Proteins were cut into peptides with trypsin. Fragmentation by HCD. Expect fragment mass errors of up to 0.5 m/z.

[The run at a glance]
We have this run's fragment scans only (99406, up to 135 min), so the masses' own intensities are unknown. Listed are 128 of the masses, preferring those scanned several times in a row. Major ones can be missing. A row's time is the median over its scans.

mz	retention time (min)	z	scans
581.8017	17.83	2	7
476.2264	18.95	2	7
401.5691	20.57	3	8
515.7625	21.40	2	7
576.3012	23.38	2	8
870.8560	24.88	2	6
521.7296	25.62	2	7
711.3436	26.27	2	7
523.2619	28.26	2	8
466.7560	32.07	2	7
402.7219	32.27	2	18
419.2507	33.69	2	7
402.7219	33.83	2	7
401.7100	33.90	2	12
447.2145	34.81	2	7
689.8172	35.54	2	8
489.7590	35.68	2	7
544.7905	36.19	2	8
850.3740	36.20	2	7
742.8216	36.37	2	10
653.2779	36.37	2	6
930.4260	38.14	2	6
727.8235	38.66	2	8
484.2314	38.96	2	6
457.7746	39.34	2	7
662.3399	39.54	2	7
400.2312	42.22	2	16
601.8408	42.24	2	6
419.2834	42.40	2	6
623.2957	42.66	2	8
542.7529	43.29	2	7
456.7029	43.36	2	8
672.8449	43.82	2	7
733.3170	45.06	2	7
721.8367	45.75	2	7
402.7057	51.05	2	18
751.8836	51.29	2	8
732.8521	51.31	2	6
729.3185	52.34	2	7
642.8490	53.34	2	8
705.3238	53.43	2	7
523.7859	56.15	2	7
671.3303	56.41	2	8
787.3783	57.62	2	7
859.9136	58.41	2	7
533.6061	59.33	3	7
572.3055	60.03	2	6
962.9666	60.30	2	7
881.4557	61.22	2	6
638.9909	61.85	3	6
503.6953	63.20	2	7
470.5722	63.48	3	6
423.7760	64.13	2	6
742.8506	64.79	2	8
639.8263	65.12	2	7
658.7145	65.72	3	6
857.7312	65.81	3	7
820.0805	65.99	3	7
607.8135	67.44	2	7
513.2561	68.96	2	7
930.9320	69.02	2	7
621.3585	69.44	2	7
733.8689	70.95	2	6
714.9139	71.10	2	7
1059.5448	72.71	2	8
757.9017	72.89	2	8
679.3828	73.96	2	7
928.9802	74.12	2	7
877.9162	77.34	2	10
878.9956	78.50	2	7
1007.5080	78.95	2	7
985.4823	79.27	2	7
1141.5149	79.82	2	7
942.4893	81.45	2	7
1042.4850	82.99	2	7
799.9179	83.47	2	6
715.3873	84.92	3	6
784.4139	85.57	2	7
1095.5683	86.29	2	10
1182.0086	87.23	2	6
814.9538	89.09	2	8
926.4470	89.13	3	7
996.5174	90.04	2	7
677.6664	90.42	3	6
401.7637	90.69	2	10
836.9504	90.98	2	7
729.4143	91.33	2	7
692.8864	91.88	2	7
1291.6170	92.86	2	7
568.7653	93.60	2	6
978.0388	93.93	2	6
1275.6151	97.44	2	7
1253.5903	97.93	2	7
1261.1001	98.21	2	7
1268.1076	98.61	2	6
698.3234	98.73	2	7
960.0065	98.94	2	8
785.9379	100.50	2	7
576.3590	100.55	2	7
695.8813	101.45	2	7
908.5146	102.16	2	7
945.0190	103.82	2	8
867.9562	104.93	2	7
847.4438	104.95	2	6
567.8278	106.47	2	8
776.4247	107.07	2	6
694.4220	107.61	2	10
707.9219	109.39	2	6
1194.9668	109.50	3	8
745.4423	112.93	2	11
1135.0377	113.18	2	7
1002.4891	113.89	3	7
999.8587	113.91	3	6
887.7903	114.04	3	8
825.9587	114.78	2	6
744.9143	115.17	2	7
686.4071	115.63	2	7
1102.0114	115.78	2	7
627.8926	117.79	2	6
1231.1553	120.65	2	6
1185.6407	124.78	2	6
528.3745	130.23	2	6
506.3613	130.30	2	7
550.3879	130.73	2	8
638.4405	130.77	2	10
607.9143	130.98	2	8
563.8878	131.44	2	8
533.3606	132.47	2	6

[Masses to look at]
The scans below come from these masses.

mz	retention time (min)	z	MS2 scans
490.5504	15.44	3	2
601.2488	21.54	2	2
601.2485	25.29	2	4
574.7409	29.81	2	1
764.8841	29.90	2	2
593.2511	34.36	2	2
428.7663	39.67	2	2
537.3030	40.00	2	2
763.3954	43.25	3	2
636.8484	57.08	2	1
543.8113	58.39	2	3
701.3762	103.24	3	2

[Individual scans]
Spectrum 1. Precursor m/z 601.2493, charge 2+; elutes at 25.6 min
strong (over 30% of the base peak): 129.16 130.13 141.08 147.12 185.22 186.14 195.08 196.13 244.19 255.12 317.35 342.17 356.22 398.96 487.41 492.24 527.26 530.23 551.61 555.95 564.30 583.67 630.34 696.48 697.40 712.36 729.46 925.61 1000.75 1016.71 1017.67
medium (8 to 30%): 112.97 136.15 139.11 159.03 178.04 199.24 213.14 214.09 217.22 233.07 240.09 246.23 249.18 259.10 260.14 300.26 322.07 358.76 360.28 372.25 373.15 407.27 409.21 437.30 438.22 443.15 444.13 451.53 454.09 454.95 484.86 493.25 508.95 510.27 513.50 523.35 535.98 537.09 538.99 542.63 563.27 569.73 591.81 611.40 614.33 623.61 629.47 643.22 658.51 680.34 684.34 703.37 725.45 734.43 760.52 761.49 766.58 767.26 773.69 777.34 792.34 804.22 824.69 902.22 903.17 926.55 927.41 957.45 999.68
Labelled peaks: 147.12 y1 +K, 246.23 y2 +V, 492.24 y4 +MD, 696.48 y6 +GM(+15.99), 824.69 y8 +GA, 925.61 y9 +T, 563.27 b6, 129.16 y1-H2O, 259.10 b2-H2O, 360.28 b3-H2O, 249.18 a2, 407.27 a4, 926.55 y9 isotope
Leading candidate: EM(+15.99)TGAGM(+15.99)MDVK (0.80) or EM(+15.99)TGAGMM(+15.99)DVK (0.15)

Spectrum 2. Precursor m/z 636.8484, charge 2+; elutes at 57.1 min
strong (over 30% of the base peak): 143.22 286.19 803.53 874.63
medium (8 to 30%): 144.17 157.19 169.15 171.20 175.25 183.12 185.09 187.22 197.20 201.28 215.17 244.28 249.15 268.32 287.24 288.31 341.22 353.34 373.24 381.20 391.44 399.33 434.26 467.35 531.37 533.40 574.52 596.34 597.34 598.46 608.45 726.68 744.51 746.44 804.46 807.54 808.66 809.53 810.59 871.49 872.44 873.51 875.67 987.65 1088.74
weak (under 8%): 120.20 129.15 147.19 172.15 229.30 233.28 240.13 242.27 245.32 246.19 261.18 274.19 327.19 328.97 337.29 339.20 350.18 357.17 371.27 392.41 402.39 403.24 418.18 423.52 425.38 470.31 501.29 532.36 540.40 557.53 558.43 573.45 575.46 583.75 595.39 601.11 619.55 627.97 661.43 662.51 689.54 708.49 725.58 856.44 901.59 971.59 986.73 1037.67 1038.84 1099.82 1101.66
Labelled peaks: 175.25 y1 +R, 246.19 y2 +A, 574.52 y5 +LNT, 689.54 y6 +D, 746.44 y7 +G, 803.53 y8 +G, 874.63 y9 +A, 987.65 y10 +L, 1088.74 y11 +T, 185.09 b2 +AL, 286.19 b3 +T, 399.33 b4 +L, 470.31 b5 +A, 229.30 y2-NH3, 268.32 b3-H2O, 157.19 a2 or y1-H2O, 575.46 y5 isotope, 804.46 y8 isotope, 875.67 y9 isotope
Leading candidate: ALTLAGGDLNTAR (0.99)

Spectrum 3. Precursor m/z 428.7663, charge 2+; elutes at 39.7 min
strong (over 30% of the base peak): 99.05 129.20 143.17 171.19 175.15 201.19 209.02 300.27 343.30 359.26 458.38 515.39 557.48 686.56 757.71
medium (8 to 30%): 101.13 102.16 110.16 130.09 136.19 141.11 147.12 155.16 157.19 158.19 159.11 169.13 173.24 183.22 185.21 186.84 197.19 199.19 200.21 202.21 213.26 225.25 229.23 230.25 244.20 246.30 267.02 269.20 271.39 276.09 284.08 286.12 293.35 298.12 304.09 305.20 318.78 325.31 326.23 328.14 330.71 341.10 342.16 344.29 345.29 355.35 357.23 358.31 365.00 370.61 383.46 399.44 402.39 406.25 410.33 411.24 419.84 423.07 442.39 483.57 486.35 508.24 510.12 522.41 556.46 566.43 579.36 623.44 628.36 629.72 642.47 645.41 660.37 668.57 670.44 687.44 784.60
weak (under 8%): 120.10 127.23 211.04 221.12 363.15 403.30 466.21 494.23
Labelled peaks: 175.15 y1 +R, 246.30 y2 +A, 359.26 y3 +L, 458.38 y4 +V, 557.48 y5 +V, 686.56 y6 +E, 757.71 y7 +A, 171.19 b2 +VA, 300.27 b3 +E, 157.19 y1-H2O, 229.23 y2-NH3, 143.17 a2, 419.84 parent-H2O 2+, 687.44 y6 isotope
Leading candidate: VAEVVLAR (0.99)

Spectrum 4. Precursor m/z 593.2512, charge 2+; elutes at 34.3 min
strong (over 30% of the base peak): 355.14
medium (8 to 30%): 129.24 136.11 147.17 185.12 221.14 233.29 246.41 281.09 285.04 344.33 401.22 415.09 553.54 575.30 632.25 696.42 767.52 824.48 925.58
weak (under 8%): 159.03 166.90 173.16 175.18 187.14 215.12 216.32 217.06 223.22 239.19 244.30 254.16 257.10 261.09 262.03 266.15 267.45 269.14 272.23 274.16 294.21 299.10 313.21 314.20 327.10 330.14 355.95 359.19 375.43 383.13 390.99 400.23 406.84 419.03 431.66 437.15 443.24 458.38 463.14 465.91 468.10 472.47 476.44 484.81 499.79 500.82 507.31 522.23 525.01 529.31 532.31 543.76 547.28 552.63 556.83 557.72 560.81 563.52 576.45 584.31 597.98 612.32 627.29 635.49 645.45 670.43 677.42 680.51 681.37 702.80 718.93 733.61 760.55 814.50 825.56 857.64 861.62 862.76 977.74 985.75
Labelled peaks: 147.17 y1 +K, 246.41 y2 +V, 696.42 y6, 767.52 y7 +A, 824.48 y8 +G, 925.58 y9 +T, 547.28 b6, 129.24 y1-H2O, 401.22 b4-H2O, 233.29 a2, 344.33 b3-H2O or y3-NH3
Leading candidate: EMTGAGMM(+15.99)DVK (0.65) or EMTGAGM(+15.99)MDVK (0.35)

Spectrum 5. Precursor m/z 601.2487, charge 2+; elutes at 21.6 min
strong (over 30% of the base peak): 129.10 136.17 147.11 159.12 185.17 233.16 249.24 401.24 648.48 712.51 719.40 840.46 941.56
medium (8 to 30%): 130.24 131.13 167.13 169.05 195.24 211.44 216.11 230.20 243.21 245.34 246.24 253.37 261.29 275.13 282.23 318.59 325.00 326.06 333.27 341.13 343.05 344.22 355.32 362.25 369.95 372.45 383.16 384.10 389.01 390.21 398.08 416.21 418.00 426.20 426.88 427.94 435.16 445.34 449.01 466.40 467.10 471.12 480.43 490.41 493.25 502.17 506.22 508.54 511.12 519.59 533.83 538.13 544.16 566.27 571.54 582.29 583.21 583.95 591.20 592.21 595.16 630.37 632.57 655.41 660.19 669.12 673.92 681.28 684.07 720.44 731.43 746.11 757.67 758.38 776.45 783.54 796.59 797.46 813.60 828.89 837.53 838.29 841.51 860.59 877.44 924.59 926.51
Labelled peaks: 147.11 y1 +K, 246.24 y2 +V, 508.54 y4 +M(+15.99)D, 655.41 y5 +M(+15.99), 712.51 y6 +G, 783.54 y7 +A, 840.46 y8 +G, 941.56 y9 +T, 261.29 b2 +EM, 362.25 b3 +T, 243.21 b2-H2O, 401.24 b4-H2O, 233.16 a2, 490.41 b5 or y4-H2O
Leading candidate: EMTGAGM(+15.99)M(+15.99)DVK (0.99)

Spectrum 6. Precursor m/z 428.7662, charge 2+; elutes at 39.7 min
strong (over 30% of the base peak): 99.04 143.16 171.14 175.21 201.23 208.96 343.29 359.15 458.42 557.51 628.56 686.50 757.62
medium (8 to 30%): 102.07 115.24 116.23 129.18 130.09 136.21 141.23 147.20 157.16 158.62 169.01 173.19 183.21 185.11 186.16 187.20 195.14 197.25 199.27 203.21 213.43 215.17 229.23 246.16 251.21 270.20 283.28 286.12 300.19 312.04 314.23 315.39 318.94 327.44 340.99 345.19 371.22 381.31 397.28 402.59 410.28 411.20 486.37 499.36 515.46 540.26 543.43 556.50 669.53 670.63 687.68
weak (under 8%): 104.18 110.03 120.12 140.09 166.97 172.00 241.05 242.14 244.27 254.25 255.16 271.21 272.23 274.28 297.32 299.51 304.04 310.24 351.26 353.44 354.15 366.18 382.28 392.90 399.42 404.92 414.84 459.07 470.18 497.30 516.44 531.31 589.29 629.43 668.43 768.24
The same precursor as scan 3 and at about the same time. The peaks in common include that scan's b3, y1, y2, y3, y4, y5, y6 and y7.
Labelled peaks: 175.21 y1 +R, 246.16 y2 +A, 359.15 y3 +L, 458.42 y4 +V, 557.51 y5 +V, 686.50 y6 +E, 757.62 y7 +A, 171.14 b2 +VA, 300.19 b3 +E, 399.42 b4 +V, 157.16 y1-H2O, 229.23 y2-NH3, 668.43 y6-H2O, 381.31 b4-H2O, 143.16 a2, 272.23 a3, 687.68 y6 isotope
Leading candidate: VAEVVLAR (0.99)

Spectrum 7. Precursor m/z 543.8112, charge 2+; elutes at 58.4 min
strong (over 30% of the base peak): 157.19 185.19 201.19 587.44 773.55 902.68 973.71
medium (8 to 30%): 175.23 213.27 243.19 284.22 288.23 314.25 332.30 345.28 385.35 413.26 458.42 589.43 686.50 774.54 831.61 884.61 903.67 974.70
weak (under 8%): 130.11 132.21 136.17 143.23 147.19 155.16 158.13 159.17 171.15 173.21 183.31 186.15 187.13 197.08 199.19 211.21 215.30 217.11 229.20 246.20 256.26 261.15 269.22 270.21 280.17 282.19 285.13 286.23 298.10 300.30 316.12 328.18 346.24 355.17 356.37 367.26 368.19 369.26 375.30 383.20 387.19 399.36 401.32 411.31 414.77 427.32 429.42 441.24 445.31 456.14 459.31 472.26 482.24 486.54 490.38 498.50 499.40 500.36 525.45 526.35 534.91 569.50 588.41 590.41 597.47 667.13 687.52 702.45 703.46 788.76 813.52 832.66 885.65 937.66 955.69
Labelled peaks: 175.23 y1 +R, 288.23 y2 +I, 345.28 y3 +G, 458.42 y4 +L, 587.44 y5 +E, 686.50 y6 +V, 773.55 y7 +S, 902.68 y8 +E, 973.71 y9 +A, 185.19 b2 +IA, 314.25 b3 +E, 569.50 y5-H2O, 955.69 y9-H2O, 383.20 b4-H2O, 286.23 a3, 157.19 a2 or y1-H2O, 884.61 y8-H2O or a9, 459.31 y4 isotope, 588.41 y5 isotope, 687.52 y6 isotope, 774.54 y7 isotope, 903.67 y8 isotope, 974.70 y9 isotope
Leading candidate: IAESVELGIR (0.99)

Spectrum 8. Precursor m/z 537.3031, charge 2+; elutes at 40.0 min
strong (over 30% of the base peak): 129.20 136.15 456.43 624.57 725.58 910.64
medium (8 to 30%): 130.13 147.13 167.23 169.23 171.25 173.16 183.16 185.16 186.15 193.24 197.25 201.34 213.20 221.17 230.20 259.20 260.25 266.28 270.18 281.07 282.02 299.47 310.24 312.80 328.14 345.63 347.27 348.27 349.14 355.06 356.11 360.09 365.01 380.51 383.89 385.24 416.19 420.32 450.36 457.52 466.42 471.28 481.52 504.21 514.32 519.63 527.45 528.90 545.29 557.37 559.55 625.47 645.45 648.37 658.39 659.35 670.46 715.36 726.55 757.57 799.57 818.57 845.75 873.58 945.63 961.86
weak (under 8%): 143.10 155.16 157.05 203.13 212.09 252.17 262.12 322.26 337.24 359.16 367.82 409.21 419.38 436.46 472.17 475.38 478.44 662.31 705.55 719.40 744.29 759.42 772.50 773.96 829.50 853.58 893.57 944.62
Labelled peaks: 147.13 y1 +K, 260.25 y2 +L, 456.43 y4 +PV, 527.45 y5 +A, 624.57 y6 +P, 312.80 y6 2+, 725.58 y7 +T, 853.58 y8 +Q, 910.64 y9 +G, 221.17 b2 +YG, 349.14 b3 +Q, 450.36 b4 +T, 715.36 b7 +PAP, 129.20 y1-H2O, 893.57 y9-NH3, 203.13 b2-H2O, 193.24 a2, 457.52 y4 isotope, 625.47 y6 isotope, 726.55 y7 isotope
Leading candidate: YGQTPAPVLK (0.99)

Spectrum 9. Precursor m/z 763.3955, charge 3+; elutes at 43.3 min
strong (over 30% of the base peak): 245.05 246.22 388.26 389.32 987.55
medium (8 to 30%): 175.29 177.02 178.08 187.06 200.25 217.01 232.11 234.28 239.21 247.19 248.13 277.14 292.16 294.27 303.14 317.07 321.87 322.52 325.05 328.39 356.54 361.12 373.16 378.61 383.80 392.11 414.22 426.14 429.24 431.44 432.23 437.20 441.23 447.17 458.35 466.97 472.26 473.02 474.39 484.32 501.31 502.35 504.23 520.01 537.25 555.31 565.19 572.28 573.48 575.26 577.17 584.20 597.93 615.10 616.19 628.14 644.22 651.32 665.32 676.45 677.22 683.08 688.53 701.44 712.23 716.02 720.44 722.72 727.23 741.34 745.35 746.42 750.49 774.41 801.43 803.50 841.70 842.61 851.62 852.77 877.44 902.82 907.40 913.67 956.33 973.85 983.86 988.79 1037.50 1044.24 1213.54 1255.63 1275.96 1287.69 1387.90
Labelled peaks: 175.29 y1 +R, 246.22 y2 +A, 361.12 y3 +D, 474.39 y4 +I, 801.43 y7 +QAQ, 987.55 y9 +GE, 1287.69 y12 +DGK, 750.49 y14 2+ +IV, 851.62 y16 2+ +TT, 973.85 y18 2+ +DE, 1037.50 y19 2+ +K, 458.35 b4, 294.27 b5 2+ +E, 688.53 b6 +T, 651.32 b12 2+
Leading candidate: ITKDETTIVDGKGEQAQIDAR (0.99)

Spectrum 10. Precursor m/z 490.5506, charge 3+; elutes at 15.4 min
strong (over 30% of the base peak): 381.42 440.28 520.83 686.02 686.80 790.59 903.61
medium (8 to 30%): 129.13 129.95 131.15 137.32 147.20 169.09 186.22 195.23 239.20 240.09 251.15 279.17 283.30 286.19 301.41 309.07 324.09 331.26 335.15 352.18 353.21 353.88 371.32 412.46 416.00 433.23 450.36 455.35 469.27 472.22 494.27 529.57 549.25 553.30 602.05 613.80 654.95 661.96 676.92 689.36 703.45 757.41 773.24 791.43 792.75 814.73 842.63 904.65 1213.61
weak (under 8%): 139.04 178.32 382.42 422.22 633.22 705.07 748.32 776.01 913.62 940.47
Labelled peaks: 335.15 y2 +C(+57.02)R, 472.22 y3 +H, 529.57 y4 +G, 689.36 y5 +C(+57.02), 790.59 y6 +T, 903.61 y7 +I, 520.83 y8 2+ +H, 613.80 y10 2+ +EG, 686.02 y12 2+ +SG, 455.35 y3-NH3, 549.25 y9 2+ or b6-H2O, 791.43 y6 isotope, 904.65 y7 isotope
Leading candidate: VSGEGHITC(+57.02)GHC(+57.02)R (0.99)

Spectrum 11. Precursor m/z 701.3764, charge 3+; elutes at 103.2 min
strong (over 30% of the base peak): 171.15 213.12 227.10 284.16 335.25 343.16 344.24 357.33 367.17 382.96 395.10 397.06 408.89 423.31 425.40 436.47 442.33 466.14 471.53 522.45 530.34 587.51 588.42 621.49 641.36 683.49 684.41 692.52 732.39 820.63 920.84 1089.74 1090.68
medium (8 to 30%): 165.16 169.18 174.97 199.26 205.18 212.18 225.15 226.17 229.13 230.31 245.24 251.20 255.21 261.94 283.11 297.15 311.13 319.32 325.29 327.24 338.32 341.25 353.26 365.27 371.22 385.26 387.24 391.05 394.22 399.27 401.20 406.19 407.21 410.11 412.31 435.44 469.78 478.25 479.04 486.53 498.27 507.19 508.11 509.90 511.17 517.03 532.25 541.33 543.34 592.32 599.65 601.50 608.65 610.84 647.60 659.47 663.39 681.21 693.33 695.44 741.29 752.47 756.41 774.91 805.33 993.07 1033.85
Labelled peaks: 423.31 y3 +FTR, 522.45 y4 +V, 621.49 y5 +V, 692.52 y6 +A, 820.63 y8 +GA, 517.03 y10 2+ +PD, 1089.74 y11 +G, 171.15 b2 +AV, 284.16 b3 +I, 385.26 b4 +T, 442.33 b5 +G, 693.33 y6 isotope, 1090.68 y11 isotope
Leading candidate: AVITGIEDTLGPDGAAVVFTR (0.99)

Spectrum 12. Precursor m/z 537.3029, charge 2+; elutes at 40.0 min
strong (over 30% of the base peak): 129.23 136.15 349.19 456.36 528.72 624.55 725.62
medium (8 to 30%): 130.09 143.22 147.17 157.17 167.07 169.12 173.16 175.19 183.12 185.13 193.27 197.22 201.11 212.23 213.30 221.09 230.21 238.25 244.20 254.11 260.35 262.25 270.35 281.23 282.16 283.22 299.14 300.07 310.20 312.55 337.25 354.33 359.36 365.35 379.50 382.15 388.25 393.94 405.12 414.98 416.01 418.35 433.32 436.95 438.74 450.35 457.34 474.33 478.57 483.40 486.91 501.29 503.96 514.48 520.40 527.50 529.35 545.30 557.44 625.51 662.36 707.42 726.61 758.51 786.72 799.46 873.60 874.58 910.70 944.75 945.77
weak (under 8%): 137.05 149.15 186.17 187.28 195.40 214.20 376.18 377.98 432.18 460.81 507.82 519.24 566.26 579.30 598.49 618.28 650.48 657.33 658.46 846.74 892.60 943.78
Same precursor as scan 8 and at about the same time. The peaks in common include that scan's b4, y1, y2, y4, y5, y6, y7 and y9.
Labelled peaks: 147.17 y1 +K, 260.35 y2 +L, 359.36 y3 +V, 456.36 y4 +P, 527.50 y5 +A, 624.55 y6 +P, 725.62 y7 +T, 910.70 y9 +GQ, 221.09 b2 +YG, 349.19 b3 +Q, 450.35 b4 +T, 618.28 b6 +PA, 129.23 y1-H2O, 892.60 y9-H2O, 432.18 b4-H2O, 433.32 b4-NH3, 529.35 b5-H2O, 193.27 a2, 528.72 parent-H2O 2+, 457.34 y4 isotope, 625.51 y6 isotope, 726.61 y7 isotope
Leading candidate: YGQTPAPVLK (0.99)

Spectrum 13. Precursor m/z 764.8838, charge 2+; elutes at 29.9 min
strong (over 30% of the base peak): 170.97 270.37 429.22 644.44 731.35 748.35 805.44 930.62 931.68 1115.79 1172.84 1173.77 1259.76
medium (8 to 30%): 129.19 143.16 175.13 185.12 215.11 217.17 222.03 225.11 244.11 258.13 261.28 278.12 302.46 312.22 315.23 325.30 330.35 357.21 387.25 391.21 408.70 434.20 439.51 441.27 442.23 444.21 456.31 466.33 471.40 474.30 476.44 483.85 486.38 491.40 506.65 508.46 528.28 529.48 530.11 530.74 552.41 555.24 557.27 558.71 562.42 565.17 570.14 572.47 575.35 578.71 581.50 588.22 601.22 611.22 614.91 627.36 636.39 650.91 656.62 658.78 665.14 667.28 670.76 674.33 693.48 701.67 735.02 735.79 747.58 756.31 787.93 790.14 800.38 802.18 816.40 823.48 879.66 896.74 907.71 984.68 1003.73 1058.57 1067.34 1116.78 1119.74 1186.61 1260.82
Labelled peaks: 476.44 y4, 644.44 y6 +PA, 731.35 y7 +S, 930.62 y10 +GAA, 1058.57 y12 +GA, 530.11 y12 2+, 1115.79 y13 +G, 1172.84 y14 +G, 1259.76 y15 +S, 270.37 b3 +VAV, 471.40 b6 +SGG, 528.28 b7 +G, 581.50 b8-H2O, 756.31 parent-H2O 2+, 931.68 y10 isotope, 1116.78 y13 isotope, 1260.82 y15 isotope
Leading candidate: VAVSGGGAGAASPAAEEK (0.99)

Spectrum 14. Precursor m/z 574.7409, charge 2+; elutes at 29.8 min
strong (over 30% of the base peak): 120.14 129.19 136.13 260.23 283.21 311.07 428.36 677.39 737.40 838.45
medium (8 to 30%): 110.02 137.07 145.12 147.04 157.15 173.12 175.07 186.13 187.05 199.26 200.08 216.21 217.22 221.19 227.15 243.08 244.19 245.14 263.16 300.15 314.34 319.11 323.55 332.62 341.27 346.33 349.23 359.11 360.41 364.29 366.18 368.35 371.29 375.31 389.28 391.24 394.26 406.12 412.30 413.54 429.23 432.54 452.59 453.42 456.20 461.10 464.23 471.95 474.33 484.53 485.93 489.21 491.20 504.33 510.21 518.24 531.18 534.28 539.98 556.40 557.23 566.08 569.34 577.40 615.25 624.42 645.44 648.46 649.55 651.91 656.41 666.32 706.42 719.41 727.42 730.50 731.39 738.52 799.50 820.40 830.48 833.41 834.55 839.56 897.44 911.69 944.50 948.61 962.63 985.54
Labelled peaks: 147.04 y1 +K, 349.23 y3 +DS, 464.23 y4 +D, 666.32 y6 +SD, 737.40 y7 +A, 838.45 y8 +T, 985.54 y9 +F, 311.07 b2 +YF, 412.30 b3 +T, 129.19 y1-H2O, 394.26 b3-H2O, 897.44 b8-H2O, 283.21 a2, 566.08 parent-H2O 2+, 120.14 F immonium, 738.52 y7 isotope, 839.56 y8 isotope
Leading candidate: YFTASDDDSK (0.99)

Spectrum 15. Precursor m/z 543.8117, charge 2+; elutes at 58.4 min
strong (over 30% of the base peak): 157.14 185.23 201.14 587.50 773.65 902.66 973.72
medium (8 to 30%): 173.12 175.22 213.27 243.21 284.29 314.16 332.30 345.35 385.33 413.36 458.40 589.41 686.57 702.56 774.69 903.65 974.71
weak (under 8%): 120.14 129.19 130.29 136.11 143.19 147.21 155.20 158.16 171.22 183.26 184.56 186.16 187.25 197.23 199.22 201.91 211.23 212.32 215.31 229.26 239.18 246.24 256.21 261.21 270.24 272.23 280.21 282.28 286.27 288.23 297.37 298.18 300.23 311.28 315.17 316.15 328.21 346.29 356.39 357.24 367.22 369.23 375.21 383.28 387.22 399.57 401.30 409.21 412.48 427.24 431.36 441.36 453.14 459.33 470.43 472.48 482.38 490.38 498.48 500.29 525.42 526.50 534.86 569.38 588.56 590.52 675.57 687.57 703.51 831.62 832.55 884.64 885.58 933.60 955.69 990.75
The same precursor as scan 7 and at about the same time. Recurring here: scan 7's y2, y3, y4, y5, y6, y7, y8 and y9.
Labelled peaks: 175.22 y1 +R, 288.23 y2 +I, 345.35 y3 +G, 458.40 y4 +L, 587.50 y5 +E, 686.57 y6 +V, 773.65 y7 +S, 902.66 y8 +E, 973.72 y9 +A, 185.23 b2 +IA, 314.16 b3 +E, 401.30 b4 +S, 270.24 y2-H2O, 441.36 y4-NH3, 569.38 y5-H2O, 955.69 y9-H2O, 383.28 b4-H2O, 482.38 b5-H2O, 157.14 a2 or y1-H2O, 459.33 y4 isotope, 588.56 y5 isotope, 687.57 y6 isotope, 774.69 y7 isotope, 903.65 y8 isotope, 974.71 y9 isotope
Leading candidate: IAESVELGIR (0.99)

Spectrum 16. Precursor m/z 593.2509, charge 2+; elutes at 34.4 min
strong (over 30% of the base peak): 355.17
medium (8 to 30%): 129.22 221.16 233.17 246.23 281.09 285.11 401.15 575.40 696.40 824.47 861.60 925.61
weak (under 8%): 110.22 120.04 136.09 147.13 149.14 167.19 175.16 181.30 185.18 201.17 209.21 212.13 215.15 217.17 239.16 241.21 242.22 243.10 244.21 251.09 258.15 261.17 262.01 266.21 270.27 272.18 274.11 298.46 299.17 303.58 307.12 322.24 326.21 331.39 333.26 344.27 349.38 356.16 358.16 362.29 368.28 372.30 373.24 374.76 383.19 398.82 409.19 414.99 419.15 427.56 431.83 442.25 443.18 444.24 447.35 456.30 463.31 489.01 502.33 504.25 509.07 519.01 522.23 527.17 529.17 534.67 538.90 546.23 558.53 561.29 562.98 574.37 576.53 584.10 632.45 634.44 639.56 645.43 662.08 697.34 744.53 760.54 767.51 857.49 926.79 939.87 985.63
Compared with scan 5, the neutral mass is about 16.00 Da lighter. Recurring here: scan 5's b2, b3, y1 and y2. Shifted by that mass: scan 5's y6 to 696.40, y7 to 767.51, y8 to 824.47, y9 to 925.61.
Labelled peaks: 147.13 y1 +K, 246.23 y2 +V, 696.40 y6, 767.51 y7 +A, 824.47 y8 +G, 925.61 y9 +T, 261.17 b2 +EM, 362.29 b3 +T, 419.15 b4 +G, 129.22 y1-H2O, 243.10 b2-H2O, 401.15 b4-H2O, 233.17 a2, 697.34 y6 isotope, 926.79 y9 isotope
Leading candidate: EMTGAGMM(+15.99)DVK (0.60) or EMTGAGM(+15.99)MDVK (0.40)

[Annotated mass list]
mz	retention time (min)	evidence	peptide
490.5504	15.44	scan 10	VSGEGHITC(+57.02)GHC(+57.02)R
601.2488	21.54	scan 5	EMTGAGM(+15.99)M(+15.99)DVK
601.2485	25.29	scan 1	EM(+15.99)TGAGM(+15.99)MDVK (site uncertain)
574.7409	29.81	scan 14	YFTASDDDSK
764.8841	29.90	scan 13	VAVSGGGAGAASPAAEEK
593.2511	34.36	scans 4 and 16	EMTGAGMM(+15.99)DVK (site uncertain)
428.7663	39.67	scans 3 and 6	VAEVVLAR
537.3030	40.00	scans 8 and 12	YGQTPAPVLK
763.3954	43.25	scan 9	ITKDETTIVDGKGEQAQIDAR
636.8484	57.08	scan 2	ALTLAGGDLNTAR
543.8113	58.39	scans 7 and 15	IAESVELGIR
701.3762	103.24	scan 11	AVITGIEDTLGPDGAAVVFTR